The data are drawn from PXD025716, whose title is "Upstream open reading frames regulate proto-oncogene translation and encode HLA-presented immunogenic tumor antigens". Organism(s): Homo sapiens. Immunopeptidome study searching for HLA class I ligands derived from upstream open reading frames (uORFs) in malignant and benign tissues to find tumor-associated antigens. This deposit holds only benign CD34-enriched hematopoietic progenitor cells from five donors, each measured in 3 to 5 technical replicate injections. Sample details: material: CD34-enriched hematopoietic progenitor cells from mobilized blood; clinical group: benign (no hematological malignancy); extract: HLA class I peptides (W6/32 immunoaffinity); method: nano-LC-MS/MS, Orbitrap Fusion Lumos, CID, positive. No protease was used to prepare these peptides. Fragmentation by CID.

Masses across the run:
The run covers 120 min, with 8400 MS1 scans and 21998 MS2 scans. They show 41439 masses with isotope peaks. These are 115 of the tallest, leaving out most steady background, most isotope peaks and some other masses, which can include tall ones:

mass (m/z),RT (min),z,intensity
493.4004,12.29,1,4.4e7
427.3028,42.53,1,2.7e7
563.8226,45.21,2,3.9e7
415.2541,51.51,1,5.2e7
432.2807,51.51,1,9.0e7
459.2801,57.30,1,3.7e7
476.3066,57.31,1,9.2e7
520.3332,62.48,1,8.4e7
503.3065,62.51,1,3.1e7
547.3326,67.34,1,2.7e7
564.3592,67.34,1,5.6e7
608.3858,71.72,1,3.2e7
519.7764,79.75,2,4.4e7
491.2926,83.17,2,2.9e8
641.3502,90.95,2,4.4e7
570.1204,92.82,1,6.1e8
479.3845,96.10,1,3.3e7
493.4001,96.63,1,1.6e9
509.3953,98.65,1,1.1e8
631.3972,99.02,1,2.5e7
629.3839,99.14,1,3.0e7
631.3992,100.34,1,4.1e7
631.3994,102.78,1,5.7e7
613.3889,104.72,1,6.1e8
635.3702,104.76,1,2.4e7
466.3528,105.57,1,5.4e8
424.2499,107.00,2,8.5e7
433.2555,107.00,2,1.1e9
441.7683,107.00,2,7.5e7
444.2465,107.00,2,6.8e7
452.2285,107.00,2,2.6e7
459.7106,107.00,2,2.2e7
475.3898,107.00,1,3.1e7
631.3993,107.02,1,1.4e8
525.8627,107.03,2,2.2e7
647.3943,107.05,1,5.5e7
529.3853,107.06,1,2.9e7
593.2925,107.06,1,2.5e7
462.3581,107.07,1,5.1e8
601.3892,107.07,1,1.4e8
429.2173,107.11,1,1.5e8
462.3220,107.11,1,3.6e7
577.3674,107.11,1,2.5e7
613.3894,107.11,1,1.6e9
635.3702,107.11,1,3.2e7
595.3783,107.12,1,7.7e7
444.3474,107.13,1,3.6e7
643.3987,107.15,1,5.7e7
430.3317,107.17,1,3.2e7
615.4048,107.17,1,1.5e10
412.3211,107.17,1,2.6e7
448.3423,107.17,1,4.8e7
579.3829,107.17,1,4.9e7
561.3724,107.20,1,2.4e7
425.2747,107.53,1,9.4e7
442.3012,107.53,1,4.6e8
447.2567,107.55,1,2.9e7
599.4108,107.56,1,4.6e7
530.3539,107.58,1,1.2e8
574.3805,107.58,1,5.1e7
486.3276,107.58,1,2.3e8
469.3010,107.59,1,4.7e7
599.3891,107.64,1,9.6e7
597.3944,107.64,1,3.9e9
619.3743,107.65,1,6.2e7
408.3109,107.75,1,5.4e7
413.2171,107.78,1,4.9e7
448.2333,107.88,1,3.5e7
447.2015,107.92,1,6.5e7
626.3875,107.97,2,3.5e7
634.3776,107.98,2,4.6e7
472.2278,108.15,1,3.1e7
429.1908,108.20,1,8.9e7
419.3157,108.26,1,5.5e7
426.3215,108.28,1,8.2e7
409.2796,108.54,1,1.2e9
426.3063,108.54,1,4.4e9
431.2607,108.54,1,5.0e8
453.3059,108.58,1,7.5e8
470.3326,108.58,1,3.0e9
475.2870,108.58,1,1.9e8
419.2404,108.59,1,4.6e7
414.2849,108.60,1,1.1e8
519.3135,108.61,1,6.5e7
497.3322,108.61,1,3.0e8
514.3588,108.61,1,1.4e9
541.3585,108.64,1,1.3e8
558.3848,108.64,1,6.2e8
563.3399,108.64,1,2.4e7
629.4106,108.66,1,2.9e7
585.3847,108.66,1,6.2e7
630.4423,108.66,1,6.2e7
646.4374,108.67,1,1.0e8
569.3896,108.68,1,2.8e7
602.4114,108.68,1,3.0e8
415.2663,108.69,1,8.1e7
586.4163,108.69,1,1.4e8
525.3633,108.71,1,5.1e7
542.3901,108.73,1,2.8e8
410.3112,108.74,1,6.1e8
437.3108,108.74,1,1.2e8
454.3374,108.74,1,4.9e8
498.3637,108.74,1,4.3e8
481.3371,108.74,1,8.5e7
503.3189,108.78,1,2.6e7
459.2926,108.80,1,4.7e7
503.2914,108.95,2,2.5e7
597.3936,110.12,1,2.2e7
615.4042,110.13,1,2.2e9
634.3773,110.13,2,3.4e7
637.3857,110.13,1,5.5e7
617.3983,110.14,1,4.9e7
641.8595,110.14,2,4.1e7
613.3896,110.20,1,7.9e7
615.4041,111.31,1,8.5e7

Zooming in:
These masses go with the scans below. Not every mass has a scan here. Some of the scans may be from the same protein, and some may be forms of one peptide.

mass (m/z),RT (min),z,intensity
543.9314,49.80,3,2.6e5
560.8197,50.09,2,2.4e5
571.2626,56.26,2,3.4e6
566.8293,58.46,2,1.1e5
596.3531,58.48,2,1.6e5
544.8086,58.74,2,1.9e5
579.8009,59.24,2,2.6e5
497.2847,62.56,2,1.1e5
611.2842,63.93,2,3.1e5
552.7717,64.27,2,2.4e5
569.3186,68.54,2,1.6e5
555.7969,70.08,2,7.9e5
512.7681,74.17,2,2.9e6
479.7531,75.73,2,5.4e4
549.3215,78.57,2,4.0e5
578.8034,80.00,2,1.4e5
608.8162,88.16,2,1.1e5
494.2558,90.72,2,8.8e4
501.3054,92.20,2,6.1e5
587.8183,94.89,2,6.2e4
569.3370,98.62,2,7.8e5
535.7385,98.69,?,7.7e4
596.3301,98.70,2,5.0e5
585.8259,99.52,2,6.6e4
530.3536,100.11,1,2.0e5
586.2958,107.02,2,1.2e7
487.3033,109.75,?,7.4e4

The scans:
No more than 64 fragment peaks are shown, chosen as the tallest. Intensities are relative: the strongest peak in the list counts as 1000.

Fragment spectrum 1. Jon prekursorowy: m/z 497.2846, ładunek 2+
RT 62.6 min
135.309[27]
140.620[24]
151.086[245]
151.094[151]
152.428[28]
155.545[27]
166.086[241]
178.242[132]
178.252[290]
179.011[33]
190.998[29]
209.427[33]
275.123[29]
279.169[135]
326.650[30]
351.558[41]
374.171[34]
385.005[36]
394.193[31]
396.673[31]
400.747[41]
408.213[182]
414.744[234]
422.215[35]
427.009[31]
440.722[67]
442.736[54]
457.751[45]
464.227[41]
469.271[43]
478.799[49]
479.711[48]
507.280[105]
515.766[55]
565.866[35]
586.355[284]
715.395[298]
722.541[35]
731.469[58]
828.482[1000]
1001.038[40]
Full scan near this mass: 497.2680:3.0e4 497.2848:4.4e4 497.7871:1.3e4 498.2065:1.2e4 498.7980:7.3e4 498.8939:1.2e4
Identified fragments:
166.086 → y1 +F
279.169 → y2 +I
408.213 → y3 +E
507.280 → y4 +V
586.355 → b6
715.395 → b7 +E
828.482 → b8 +I
414.744 → b8²⁺
469.271 → b5-H2O
Putative IDs:
1. KSSAIVEIF, near certain
Source protein: LIM domain and actin-binding protein 1 (LIMA1, Q9UHB6)

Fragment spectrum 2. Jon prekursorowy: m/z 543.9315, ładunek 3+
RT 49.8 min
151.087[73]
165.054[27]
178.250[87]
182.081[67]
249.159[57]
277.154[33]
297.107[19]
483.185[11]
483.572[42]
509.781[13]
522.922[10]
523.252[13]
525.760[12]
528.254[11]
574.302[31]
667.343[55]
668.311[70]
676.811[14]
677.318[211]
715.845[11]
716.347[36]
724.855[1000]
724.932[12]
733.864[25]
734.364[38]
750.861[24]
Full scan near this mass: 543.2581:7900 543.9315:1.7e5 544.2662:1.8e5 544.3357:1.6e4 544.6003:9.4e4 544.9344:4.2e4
Identified fragments:
182.081 → y1 +Y
297.107 → y2 +D
483.185 → y3 +W
677.318 → y10²⁺
733.864 → y11²⁺ +L
277.154 → b2 +YL
509.781 → b8²⁺
574.302 → b9²⁺ +E
667.343 → b10²⁺ +W
724.855 → b11²⁺ +D
668.311 → y10-H2O²⁺
715.845 → b11-H2O²⁺
716.347 → b11-NH3²⁺
249.159 → a2
734.364 → y11²⁺ isotope
Putative IDs:
1. YLEEKKQVEWDY, near certain
Source protein: Guanylate-binding protein 4 (GBP4, Q96PP9)

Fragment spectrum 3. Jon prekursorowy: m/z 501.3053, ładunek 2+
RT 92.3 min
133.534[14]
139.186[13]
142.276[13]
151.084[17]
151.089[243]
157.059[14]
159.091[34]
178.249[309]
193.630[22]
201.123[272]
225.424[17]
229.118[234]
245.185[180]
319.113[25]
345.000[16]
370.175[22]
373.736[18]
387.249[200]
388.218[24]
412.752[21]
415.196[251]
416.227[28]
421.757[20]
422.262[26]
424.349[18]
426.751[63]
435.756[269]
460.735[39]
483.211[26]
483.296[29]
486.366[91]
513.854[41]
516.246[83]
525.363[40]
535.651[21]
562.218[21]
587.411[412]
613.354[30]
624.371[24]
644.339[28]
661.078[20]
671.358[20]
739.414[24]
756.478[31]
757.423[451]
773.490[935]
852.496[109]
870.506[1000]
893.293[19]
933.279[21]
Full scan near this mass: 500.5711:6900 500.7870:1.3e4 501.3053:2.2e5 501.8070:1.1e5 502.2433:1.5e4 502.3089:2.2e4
Identified fragments:
245.185 → y2 +IL
486.366 → y4 +KI
587.411 → y5 +T
773.490 → y6 +W
387.249 → y6²⁺
229.118 → b2 +DL
415.196 → b3 +W
516.246 → b4 +T
644.339 → b5 +K
757.423 → b6 +I
870.506 → b7 +I
435.756 → b7²⁺
739.414 → b6-H2O
852.496 → b7-H2O
426.751 → b7-H2O²⁺
201.123 → a2
416.227 → int WTK
159.091 → imm W
Putative IDs:
1. DLWTKIIL, near certain
Source protein: Krueppel-like factor 6 (KLF6, Q99612)

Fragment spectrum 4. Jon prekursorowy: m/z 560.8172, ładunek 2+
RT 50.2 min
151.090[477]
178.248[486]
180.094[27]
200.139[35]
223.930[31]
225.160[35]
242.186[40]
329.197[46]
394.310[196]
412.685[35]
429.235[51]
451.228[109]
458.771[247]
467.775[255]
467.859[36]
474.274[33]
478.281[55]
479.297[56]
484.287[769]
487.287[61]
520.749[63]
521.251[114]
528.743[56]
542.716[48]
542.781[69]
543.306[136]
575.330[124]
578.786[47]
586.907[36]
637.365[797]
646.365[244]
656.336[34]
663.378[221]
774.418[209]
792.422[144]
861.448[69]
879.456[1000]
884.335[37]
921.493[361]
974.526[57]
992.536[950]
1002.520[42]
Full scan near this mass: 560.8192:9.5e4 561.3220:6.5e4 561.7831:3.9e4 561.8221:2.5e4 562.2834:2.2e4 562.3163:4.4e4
Identified fragments:
575.330 → y4
646.365 → y5 +A
774.418 → y6 +Q
921.493 → y7 +F
992.536 → y8 +A
200.139 → b2 +KA
458.771 → b8²⁺
974.526 → y8-H2O
329.197 → b3-H2O
Putative IDs:
1. KAFQATLRW, near certain
Source protein: Integrator complex assembly factor BRAT1 (BRAT1, Q6PJG6)

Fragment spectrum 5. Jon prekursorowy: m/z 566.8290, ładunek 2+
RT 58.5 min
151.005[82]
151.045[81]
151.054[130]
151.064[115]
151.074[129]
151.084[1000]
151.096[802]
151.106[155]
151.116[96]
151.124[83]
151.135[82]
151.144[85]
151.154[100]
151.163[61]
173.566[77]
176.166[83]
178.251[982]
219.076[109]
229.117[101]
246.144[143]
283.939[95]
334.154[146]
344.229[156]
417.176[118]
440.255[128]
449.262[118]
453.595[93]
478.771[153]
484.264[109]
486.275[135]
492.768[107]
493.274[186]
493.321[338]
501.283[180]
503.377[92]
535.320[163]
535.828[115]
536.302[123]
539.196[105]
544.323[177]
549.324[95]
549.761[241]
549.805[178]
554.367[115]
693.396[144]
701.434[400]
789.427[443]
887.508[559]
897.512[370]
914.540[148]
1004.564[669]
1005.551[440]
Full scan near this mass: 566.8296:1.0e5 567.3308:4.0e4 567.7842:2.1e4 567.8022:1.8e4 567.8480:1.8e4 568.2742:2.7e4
Identified fragments:
246.144 → y2 +NL
789.427 → y6
1004.564 → y8 +SK
344.229 → b3 +KSK
554.367 → b5 +PI
701.434 → b6 +F
887.508 → b7 +W
501.283 → b8²⁺ +N
229.117 → y2-NH3
492.768 → b8-NH3²⁺
Putative IDs:
1. KSKPIFWNL, near certain
Source protein: Dol-P-Glc:Glc(2)Man(9)GlcNAc(2)-PP-Dol alpha-1,2-glucosyltransferase (ALG10B, Q5I7T1)

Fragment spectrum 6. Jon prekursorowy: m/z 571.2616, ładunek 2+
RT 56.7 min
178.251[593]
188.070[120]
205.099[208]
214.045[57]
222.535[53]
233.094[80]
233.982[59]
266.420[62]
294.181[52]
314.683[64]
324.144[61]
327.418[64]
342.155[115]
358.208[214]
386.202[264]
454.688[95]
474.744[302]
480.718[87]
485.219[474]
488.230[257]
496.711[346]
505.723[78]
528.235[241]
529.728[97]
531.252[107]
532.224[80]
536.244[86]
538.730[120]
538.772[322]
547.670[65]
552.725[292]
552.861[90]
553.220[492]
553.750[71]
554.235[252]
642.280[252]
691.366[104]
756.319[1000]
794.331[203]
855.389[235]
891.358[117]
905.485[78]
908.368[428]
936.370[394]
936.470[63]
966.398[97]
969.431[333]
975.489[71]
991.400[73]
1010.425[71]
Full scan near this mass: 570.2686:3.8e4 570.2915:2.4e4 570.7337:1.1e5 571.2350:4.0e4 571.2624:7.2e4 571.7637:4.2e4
Identified fragments:
205.099 → y1 +W
342.155 → y2 +H
528.235 → y3 +W
642.280 → y4 +N
756.319 → y5 +N
855.389 → y6 +V
969.431 → y7 +N
485.219 → y7²⁺
386.202 → b4
324.144 → y2-H2O
358.208 → a4
Putative IDs:
1. ATNVNNWHW, near certain
Source protein: Activator of 90 kDa heat shock protein ATPase homolog 1 (AHSA1, O95433)

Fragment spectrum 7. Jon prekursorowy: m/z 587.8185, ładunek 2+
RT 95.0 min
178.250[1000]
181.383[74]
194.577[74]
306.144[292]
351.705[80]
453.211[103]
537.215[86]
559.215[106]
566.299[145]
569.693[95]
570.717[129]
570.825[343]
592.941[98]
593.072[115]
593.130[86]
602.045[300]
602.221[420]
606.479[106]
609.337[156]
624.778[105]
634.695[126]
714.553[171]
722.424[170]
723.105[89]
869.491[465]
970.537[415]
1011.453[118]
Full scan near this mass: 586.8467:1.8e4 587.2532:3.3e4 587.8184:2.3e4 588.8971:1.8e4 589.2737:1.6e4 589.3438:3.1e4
Identified fragments:
306.144 → y2 +TW
453.211 → y3 +F
566.299 → y4 +L
609.337 → b5
722.424 → b6 +L
869.491 → b7 +F
970.537 → b8 +T
Putative IDs:
1. KAFYVLFTW, near certain
Source protein: Rho guanine nucleotide exchange factor 1 (ARHGEF1, Q92888)

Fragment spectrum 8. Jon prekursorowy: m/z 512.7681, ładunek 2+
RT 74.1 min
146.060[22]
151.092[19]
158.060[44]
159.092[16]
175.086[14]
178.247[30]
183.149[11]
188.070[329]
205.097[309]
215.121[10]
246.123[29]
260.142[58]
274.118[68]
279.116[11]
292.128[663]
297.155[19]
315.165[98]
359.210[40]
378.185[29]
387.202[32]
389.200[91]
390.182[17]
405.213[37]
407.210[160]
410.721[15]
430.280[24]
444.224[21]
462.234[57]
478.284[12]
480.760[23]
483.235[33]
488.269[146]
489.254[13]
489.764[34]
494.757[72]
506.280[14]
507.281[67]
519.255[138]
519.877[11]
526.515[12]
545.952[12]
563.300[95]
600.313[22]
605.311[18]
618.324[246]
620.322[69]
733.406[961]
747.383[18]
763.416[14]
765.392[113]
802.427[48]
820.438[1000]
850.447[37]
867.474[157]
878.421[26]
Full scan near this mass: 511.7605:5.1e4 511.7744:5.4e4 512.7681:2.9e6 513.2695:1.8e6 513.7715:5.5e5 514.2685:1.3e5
Identified fragments:
205.097 → y1 +W
292.128 → y2 +S
405.213 → y3 +L
462.234 → y4 +G
519.255 → y5 +G
618.324 → y6 +V
765.392 → y7 +F
260.142 → b2 +KM
407.210 → b3 +F
506.280 → b4 +V
563.300 → b5 +G
620.322 → b6 +G
733.406 → b7 +L
820.438 → b8 +S
410.721 → b8²⁺
274.118 → y2-H2O
387.202 → y3-H2O
444.224 → y4-H2O
600.313 → y6-H2O
747.383 → y7-H2O
878.421 → y8-H2O
389.200 → b3-H2O
390.182 → b3-NH3
488.269 → b4-H2O
489.254 → b4-NH3
802.427 → b8-H2O
478.284 → a4
279.116 → int MF
315.165 → int GGLS
378.185 → int MFV
159.092 → imm W
Putative IDs:
1. KMFVGGLSW, near certain
Source protein: Heterogeneous nuclear ribonucleoprotein A/B (HNRNPAB, Q99729)

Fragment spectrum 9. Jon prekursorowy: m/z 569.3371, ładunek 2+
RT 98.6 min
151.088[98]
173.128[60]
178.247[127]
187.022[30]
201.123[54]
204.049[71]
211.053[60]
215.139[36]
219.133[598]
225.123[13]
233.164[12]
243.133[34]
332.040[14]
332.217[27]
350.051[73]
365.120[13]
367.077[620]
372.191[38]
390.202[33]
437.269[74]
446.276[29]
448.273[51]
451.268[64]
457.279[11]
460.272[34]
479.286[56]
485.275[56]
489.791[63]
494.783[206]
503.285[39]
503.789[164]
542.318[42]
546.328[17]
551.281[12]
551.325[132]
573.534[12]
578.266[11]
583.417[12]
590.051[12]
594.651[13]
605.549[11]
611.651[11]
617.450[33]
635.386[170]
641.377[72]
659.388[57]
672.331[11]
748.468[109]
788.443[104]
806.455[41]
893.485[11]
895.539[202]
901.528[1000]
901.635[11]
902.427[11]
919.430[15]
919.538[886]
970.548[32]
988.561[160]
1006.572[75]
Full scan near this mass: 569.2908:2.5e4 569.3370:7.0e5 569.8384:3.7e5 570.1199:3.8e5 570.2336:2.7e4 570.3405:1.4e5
Identified fragments:
219.133 → y2 +SL
332.217 → y3 +I
479.286 → y4 +F
635.386 → y5 +R
748.468 → y6 +L
895.539 → y7 +F
448.273 → y7²⁺
243.133 → b2 +EL
390.202 → b3 +F
503.285 → b4 +L
659.388 → b5 +R
806.455 → b6 +F
919.538 → b7 +I
460.272 → b7²⁺
1006.572 → b8 +S
503.789 → b8²⁺
201.123 → y2-H2O
225.123 → b2-H2O
372.191 → b3-H2O
485.275 → b4-H2O
641.377 → b5-H2O
788.443 → b6-H2O
901.528 → b7-H2O
451.268 → b7-H2O²⁺
988.561 → b8-H2O
494.783 → b8-H2O²⁺
215.139 → a2
Putative IDs:
1. ELFLRFISL, near certain
Source protein: Translation initiation factor eIF2B subunit alpha (EIF2B1, Q14232)

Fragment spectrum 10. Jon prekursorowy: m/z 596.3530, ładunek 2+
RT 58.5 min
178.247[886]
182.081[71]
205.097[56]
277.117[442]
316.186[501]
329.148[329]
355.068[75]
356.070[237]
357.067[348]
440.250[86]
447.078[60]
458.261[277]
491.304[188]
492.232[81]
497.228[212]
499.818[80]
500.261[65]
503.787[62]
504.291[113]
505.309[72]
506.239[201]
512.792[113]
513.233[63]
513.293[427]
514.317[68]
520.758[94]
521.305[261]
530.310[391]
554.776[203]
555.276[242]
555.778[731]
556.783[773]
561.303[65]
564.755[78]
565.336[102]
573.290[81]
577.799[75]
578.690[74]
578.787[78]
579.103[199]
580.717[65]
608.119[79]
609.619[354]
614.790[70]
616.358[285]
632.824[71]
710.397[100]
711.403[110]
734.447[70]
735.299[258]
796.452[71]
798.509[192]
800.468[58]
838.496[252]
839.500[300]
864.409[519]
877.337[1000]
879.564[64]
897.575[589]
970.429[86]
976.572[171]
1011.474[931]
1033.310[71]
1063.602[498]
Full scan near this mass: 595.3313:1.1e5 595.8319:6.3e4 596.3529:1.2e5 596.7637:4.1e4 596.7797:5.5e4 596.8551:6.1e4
Identified fragments:
734.447 → y6
976.572 → y8 +LE
1063.602 → y9 +S
458.261 → b4
798.509 → b7 +KVL
897.575 → b8 +V
277.117 → y2-H2O
440.250 → b4-H2O
879.564 → b8-H2O
Putative IDs:
1. KSLEKVLVEF, near certain
Source protein: COMM domain-containing protein 10 (COMMD10, Q9Y6G5)

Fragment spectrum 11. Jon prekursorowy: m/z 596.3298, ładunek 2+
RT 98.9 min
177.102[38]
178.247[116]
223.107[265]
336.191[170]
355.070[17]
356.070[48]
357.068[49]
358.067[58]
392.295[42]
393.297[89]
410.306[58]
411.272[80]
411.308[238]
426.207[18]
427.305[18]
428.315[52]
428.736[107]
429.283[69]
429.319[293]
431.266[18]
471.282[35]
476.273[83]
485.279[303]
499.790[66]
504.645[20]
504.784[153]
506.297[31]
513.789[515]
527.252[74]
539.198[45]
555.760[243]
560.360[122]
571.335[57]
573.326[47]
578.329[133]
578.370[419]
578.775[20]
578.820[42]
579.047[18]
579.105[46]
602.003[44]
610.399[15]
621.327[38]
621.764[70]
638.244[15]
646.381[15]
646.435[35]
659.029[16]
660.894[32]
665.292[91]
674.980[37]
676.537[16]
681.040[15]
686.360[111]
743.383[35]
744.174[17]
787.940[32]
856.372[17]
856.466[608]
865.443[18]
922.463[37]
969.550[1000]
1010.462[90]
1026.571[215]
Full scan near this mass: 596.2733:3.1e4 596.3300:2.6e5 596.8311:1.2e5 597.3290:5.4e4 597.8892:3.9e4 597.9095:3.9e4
Identified fragments:
223.107 → y2 +GF
336.191 → y3 +L
506.297 → y5 +GL
621.327 → y6 +D
865.443 → y8 +PF
922.463 → y9 +G
571.335 → b5
686.360 → b6 +D
743.383 → b7 +G
856.466 → b8 +L
428.736 → b8²⁺
969.550 → b9 +L
485.279 → b9²⁺
1026.571 → b10 +G
513.789 → b10²⁺
431.266 → y4-H2O
476.273 → b9-H2O²⁺
504.784 → b10-H2O²⁺
Putative IDs:
1. RLGPFDGLLGF, near certain
Source protein: Esterase OVCA2 (OVCA2, Q8WZ82)

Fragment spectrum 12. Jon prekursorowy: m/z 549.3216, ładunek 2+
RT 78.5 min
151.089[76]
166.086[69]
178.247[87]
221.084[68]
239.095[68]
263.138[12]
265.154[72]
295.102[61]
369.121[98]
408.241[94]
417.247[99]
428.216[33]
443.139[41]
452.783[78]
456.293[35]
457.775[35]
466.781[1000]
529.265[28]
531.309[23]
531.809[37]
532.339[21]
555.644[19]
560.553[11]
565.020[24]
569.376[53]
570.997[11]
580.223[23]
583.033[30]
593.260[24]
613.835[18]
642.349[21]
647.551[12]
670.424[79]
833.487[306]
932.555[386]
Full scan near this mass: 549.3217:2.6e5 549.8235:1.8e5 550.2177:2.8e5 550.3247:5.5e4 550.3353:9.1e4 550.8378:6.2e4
Identified fragments:
166.086 → y1 +F
265.154 → y2 +V
428.216 → y3 +Y
529.265 → y4 +T
642.349 → y5 +L
456.293 → b4
569.376 → b5 +L
670.424 → b6 +T
833.487 → b7 +Y
417.247 → b7²⁺
932.555 → b8 +V
466.781 → b8²⁺
408.241 → b7-H2O²⁺
457.775 → b8-H2O²⁺
263.138 → int YV
Putative IDs:
1. RSLVLTYVF, near certain
Source protein: Adhesion G protein-coupled receptor E5 (ADGRE5, P48960)

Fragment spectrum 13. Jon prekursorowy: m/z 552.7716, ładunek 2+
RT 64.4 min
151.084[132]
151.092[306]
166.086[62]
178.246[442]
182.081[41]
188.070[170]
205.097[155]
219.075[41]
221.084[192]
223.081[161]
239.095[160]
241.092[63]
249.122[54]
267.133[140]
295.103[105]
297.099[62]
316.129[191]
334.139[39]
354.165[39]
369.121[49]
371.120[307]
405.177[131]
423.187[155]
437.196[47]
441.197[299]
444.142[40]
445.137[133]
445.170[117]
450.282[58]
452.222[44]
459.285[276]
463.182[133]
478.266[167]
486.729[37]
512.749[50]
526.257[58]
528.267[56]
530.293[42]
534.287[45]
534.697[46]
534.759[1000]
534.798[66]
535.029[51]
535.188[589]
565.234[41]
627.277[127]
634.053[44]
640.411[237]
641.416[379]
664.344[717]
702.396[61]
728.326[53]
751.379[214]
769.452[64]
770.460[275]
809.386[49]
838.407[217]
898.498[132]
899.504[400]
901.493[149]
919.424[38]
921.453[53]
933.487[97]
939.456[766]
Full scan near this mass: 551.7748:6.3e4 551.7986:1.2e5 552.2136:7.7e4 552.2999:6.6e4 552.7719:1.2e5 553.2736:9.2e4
Identified fragments:
166.086 → y1 +F
267.133 → y2 +T
354.165 → y3 +S
441.197 → y4 +S
627.277 → y5 +W
728.326 → y6 +T
478.266 → b4
664.344 → b5 +W
751.379 → b6 +S
838.407 → b7 +S
939.456 → b8 +T
249.122 → y2-H2O
423.187 → y4-H2O
921.453 → b8-H2O
Putative IDs:
1. KTFTWSSTF, near certain
Source protein: Zinc finger protein 57 (ZNF57, Q68EA5)

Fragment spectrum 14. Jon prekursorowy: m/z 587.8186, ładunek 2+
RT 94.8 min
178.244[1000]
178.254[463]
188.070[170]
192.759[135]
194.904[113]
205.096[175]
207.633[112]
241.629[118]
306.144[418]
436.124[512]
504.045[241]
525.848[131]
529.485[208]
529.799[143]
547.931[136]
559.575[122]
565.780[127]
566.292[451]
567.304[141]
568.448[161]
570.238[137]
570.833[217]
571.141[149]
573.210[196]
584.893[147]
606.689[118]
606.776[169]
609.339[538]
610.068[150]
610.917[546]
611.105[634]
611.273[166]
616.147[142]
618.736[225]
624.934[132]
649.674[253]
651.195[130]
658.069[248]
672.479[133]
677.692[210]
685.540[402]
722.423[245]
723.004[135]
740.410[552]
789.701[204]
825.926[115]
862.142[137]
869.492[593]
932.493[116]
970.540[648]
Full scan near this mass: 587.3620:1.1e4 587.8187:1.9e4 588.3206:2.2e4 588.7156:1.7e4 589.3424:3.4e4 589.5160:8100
Same precursor as scan 7 and at about the same time. Recurring here: scan 7's b5, b6, b7, b8, y2 and y4.
Identified fragments:
205.096 → y1 +W
306.144 → y2 +T
566.292 → y4 +LF
609.339 → b5
722.423 → b6 +L
869.492 → b7 +F
970.540 → b8 +T
Putative IDs:
1. KAFYVLFTW, near certain
Source protein: Rho guanine nucleotide exchange factor 1 (ARHGEF1, Q92888)

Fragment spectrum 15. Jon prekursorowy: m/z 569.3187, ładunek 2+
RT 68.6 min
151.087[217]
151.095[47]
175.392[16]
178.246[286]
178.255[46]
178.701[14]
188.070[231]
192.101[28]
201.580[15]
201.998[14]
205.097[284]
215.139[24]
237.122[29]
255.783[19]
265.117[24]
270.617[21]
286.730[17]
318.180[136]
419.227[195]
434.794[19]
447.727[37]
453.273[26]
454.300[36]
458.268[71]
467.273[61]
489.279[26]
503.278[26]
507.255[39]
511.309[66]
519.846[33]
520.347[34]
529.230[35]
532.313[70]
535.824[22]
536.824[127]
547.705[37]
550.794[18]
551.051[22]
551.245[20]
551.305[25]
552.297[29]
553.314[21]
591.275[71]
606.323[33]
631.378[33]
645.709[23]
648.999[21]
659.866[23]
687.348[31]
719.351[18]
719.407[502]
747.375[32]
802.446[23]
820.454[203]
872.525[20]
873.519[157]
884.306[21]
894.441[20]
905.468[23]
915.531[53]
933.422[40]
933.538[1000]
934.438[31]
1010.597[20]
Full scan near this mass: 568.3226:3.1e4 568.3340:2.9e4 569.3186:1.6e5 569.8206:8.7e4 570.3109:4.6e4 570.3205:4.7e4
Identified fragments:
205.097 → y1 +W
318.180 → y2 +L
419.227 → y3 +T
532.313 → y4 +I
631.378 → y5 +V
873.519 → y7 +NK
265.117 → b2 +YT
507.255 → b4 +NK
606.323 → b5 +V
719.407 → b6 +I
820.454 → b7 +T
933.538 → b8 +L
467.273 → b8²⁺
802.446 → b7-H2O
915.531 → b8-H2O
458.268 → b8-H2O²⁺
237.122 → a2
215.139 → int IT
Putative IDs:
1. YTNKVITLW, near certain
Source protein: Cyclin-dependent kinase 12 (CDK12, Q9NYV4) (or a close relative)

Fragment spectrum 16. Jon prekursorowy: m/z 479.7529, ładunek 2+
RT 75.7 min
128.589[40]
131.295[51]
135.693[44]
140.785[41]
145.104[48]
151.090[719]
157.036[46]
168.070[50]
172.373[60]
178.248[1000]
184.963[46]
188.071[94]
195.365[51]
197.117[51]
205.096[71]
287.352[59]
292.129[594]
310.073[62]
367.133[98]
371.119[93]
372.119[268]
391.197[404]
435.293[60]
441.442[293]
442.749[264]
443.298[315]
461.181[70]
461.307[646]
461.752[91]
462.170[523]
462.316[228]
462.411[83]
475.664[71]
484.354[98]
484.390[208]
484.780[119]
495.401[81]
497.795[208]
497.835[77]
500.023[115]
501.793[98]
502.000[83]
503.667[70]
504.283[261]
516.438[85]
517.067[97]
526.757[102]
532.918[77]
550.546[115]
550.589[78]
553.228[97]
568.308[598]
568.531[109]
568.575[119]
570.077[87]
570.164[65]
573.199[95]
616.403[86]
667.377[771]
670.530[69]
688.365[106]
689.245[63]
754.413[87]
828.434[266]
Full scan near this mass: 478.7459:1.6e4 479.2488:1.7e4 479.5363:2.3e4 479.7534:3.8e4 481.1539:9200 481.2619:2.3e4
Identified fragments:
205.096 → y1 +W
292.129 → y2 +S
391.197 → y3 +V
504.283 → y4 +L
688.365 → y6 +PS
568.308 → b6
667.377 → b7 +V
754.413 → b8 +S
Putative IDs:
1. GVNPSLVSW, near certain
Source protein: Large proline-rich protein BAG6 (BAG6, P46379)

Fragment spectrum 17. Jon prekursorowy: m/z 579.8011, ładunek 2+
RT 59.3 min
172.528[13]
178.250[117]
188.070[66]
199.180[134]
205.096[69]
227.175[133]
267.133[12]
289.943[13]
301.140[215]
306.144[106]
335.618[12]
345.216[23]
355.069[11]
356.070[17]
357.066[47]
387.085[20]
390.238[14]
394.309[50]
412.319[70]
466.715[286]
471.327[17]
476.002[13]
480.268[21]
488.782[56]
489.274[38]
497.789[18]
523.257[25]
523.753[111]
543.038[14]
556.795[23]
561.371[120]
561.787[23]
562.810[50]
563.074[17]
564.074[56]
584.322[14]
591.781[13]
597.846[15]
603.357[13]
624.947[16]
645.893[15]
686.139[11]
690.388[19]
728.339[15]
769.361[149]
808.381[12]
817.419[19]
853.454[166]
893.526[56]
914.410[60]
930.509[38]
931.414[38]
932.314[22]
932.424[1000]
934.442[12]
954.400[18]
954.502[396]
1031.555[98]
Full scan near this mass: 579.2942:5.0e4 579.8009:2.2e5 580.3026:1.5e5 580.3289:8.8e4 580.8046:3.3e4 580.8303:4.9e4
Identified fragments:
205.096 → y1 +W
306.144 → y2 +T
769.361 → y6
932.424 → y7 +Y
466.715 → y7²⁺
523.257 → y8²⁺ +L
227.175 → b2 +IL
390.238 → b3 +Y
603.357 → b5 +GR
690.388 → b6 +S
853.454 → b7 +Y
954.502 → b8 +T
914.410 → y7-H2O
199.180 → a2
Putative IDs:
1. ILYGRSYTW, near certain
Source protein: DNA dC->dU-editing enzyme APOBEC-3D (APOBEC3D, Q96AK3) (or a close relative)
Another precursor seems to contribute: KTLKFFQTF/2 at m/z 580.33, with y2 267.133, b4 471.327, y6 817.419, b7 893.526, y7 930.509, y8 1031.555

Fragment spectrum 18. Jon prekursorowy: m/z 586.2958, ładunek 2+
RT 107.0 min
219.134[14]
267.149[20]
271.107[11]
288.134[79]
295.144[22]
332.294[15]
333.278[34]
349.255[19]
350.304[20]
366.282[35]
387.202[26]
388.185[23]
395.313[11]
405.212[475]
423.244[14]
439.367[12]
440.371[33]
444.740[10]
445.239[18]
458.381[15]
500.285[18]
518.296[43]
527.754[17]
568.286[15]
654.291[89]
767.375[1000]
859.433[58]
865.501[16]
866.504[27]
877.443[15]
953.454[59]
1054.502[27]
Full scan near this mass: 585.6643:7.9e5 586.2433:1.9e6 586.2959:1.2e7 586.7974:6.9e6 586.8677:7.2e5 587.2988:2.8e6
Identified fragments:
219.134 → y2 +TV
405.212 → y3 +W
518.296 → y4 +I
877.443 → y7 +PDF
295.144 → b2 +FF
654.291 → b5 +PDF
767.375 → b6 +I
953.454 → b7 +W
1054.502 → b8 +T
387.202 → y3-H2O
500.285 → y4-H2O
859.433 → y7-H2O
267.149 → a2
288.134 → int WT
Putative IDs:
1. FFPDFIWTV, likely
2. FFPDFLWTV, long shot
Source protein: Guanylate-binding protein 4 (GBP4, Q96PP9) (or a close relative)

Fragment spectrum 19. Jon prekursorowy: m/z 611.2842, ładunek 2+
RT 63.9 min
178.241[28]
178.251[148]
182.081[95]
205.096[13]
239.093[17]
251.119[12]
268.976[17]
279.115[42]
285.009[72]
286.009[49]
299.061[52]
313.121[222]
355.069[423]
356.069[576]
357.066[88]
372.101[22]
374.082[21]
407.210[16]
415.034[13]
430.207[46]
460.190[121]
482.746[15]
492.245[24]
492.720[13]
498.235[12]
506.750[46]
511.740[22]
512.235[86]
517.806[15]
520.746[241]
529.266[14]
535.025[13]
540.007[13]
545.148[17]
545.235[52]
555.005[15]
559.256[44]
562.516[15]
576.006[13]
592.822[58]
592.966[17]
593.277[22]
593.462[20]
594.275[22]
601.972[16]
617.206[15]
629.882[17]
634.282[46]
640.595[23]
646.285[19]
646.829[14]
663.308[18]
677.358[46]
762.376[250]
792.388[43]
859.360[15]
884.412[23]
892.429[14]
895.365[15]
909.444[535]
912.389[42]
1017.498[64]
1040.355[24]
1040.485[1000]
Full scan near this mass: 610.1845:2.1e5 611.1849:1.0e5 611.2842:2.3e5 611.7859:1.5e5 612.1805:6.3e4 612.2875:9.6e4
Identified fragments:
182.081 → y1 +Y
313.121 → y2 +M
460.190 → y3 +F
559.256 → y4 +V
859.360 → y7 +EGN
492.245 → b4
663.308 → b6 +GN
762.376 → b7 +V
909.444 → b8 +F
1040.485 → b9 +M
520.746 → b9²⁺
646.285 → b6-NH3
511.740 → b9-H2O²⁺
512.235 → b9-NH3²⁺
251.119 → int FM-CO
279.115 → int FM
Putative IDs:
1. KSFEGNVFMY, near certain
Source protein: Cell cycle control protein 50A (TMEM30A, Q9NV96)

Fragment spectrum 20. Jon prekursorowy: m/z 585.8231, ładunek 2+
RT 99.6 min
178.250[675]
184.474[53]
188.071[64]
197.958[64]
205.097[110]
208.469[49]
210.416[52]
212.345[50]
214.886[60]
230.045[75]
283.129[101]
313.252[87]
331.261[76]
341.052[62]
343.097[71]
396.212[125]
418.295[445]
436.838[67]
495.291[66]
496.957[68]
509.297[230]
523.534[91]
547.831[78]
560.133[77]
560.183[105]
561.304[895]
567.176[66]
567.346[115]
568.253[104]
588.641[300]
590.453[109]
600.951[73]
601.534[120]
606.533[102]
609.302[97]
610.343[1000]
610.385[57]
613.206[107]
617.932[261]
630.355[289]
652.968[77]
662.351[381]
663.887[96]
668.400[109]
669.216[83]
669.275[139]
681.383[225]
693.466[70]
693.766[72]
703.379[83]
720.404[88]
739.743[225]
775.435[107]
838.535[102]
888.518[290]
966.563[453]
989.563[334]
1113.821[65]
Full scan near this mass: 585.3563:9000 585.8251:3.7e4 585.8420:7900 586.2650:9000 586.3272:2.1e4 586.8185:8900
Identified fragments:
283.129 → y2 +TY
396.212 → y3 +L
509.297 → y4 +L
610.343 → y5 +T
681.383 → y6 +A
561.304 → b6
662.351 → b7 +T
775.435 → b8 +L
888.518 → b9 +L
989.563 → b10 +T
Putative IDs:
1. AIFSAATLLTY, near certain
Source protein: Adhesion G-protein coupled receptor G6 (ADGRG6, Q86SQ4)

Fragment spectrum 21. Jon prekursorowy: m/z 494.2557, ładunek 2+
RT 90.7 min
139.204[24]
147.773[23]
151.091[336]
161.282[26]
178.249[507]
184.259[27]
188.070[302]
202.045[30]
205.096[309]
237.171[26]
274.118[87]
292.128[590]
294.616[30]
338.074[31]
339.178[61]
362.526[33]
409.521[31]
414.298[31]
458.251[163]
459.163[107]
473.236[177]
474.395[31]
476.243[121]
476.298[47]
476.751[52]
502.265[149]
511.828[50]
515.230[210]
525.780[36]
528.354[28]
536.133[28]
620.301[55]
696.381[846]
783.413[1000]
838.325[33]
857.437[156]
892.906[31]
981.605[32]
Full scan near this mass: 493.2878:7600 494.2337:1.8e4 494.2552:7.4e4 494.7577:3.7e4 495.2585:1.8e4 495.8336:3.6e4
Identified fragments:
205.096 → y1 +W
292.128 → y2 +S
502.265 → y4 +PL
339.178 → b3 +[Gln->pyro-Glu]-QAR
696.381 → b6 +FPL
783.413 → b7 +S
274.118 → y2-H2O
Putative IDs:
1. [Gln->pyro-Glu]-QARFPLSW, near certain
Source protein: Myeloid-associated differentiation marker (MYADM, Q96S97)

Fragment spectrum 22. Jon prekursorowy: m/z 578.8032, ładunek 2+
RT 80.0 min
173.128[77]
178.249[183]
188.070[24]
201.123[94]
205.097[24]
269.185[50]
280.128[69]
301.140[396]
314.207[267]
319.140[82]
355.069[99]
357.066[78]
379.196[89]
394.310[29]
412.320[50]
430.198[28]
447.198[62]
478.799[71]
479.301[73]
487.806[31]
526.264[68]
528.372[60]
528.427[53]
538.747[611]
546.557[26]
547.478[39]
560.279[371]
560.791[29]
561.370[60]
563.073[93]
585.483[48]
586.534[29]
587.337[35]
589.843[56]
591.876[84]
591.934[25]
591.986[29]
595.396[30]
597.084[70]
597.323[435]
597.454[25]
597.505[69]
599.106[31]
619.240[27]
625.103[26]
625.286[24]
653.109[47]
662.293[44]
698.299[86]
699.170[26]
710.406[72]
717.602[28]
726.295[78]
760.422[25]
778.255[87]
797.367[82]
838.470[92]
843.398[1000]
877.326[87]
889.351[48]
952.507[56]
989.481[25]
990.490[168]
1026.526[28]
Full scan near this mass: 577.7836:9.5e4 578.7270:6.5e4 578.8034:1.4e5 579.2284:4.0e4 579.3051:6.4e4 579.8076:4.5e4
Identified fragments:
205.097 → y1 +W
319.140 → y2 +N
447.198 → y3 +Q
560.279 → y4 +I
843.398 → y7 +PGE
201.123 → b2 +TV
314.207 → b3 +L
597.323 → b6 +PGE
710.406 → b7 +I
838.470 → b8 +Q
952.507 → b9 +N
173.128 → a2
Putative IDs:
1. TVLPGEIQNW, near certain
Source protein: Zinc finger and SCAN domain-containing protein 29 (ZSCAN29, Q8IWY8)

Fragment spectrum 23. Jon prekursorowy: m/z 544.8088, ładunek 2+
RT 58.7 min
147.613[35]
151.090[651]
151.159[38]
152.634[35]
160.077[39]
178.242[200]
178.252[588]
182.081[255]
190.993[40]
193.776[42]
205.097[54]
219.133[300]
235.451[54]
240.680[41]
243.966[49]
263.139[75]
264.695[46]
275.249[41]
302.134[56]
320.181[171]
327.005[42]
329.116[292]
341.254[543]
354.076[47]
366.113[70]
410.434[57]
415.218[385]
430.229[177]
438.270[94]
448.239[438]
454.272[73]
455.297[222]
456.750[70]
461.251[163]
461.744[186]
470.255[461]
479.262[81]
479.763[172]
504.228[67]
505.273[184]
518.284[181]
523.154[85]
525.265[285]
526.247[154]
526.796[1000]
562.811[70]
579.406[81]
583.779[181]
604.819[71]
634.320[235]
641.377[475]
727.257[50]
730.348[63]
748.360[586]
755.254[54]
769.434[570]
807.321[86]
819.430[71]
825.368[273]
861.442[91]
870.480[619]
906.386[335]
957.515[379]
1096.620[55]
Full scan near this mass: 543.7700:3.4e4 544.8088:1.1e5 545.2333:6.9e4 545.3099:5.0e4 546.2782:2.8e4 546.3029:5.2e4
Identified fragments:
219.133 → y2 +SL
320.181 → y3 +T
448.239 → y4 +Q
634.320 → y5 +W
748.360 → y6 +N
861.442 → y7 +I
341.254 → b3 +KVI
455.297 → b4 +N
641.377 → b5 +W
769.434 → b6 +Q
870.480 → b7 +T
957.515 → b8 +S
479.262 → b8²⁺
430.229 → y4-H2O
730.348 → y6-H2O
438.270 → b4-NH3
470.255 → b8-H2O²⁺
Putative IDs:
1. KVINWQTSL, near certain
Source protein: Serine/threonine-protein kinase LATS1 (LATS1, O95835)

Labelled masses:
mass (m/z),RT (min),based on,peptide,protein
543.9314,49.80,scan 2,YLEEKKQVEWDY,GBP4
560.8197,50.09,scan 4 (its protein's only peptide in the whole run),KAFQATLRW,BRAT1 (rests on one peptide)
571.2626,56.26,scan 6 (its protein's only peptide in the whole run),ATNVNNWHW,AHSA1 (rests on one peptide)
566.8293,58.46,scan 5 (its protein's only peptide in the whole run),KSKPIFWNL,ALG10B (rests on one peptide)
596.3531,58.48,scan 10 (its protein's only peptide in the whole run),KSLEKVLVEF,COMMD10 (rests on one peptide)
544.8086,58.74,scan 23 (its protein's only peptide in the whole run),KVINWQTSL,LATS1 (rests on one peptide)
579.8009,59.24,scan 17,ILYGRSYTW,APOBEC3D (or a close relative)
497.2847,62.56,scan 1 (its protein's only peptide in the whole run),KSSAIVEIF,LIMA1 (rests on one peptide)
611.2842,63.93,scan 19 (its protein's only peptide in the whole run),KSFEGNVFMY,TMEM30A (rests on one peptide)
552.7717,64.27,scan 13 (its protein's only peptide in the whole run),KTFTWSSTF,ZNF57 (rests on one peptide)
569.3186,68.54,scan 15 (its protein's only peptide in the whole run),YTNKVITLW,CDK12 (or a close relative) (rests on one peptide)
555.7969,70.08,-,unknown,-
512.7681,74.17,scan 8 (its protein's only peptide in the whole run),KMFVGGLSW,HNRNPAB (rests on one peptide)
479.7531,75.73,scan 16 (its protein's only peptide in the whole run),GVNPSLVSW,BAG6 (rests on one peptide)
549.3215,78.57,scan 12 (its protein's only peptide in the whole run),RSLVLTYVF,ADGRE5 (rests on one peptide)
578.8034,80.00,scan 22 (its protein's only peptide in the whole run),TVLPGEIQNW,ZSCAN29 (rests on one peptide)
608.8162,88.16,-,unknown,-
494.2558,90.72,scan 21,[Gln->pyro-Glu]-QARFPLSW,MYADM
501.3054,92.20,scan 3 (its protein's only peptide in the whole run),DLWTKIIL,KLF6 (rests on one peptide)
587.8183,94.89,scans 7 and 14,KAFYVLFTW,ARHGEF1
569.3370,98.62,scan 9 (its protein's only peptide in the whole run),ELFLRFISL,EIF2B1 (rests on one peptide)
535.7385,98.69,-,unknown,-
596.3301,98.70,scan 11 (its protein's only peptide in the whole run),RLGPFDGLLGF,OVCA2 (rests on one peptide)
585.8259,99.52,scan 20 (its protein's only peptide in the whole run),AIFSAATLLTY,ADGRG6 (rests on one peptide)
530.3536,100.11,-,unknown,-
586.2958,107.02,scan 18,FFPDFIWTV (I or L uncertain),GBP4 (or a close relative)
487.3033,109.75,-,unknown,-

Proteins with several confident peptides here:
- Scans 2 and 18: 2 peptides of Guanylate-binding protein 4 (GBP4, Q96PP9). These scans cover residues 187-195 and 450-461 of its 640 residues. 1 of the peptides could also come from a close relative.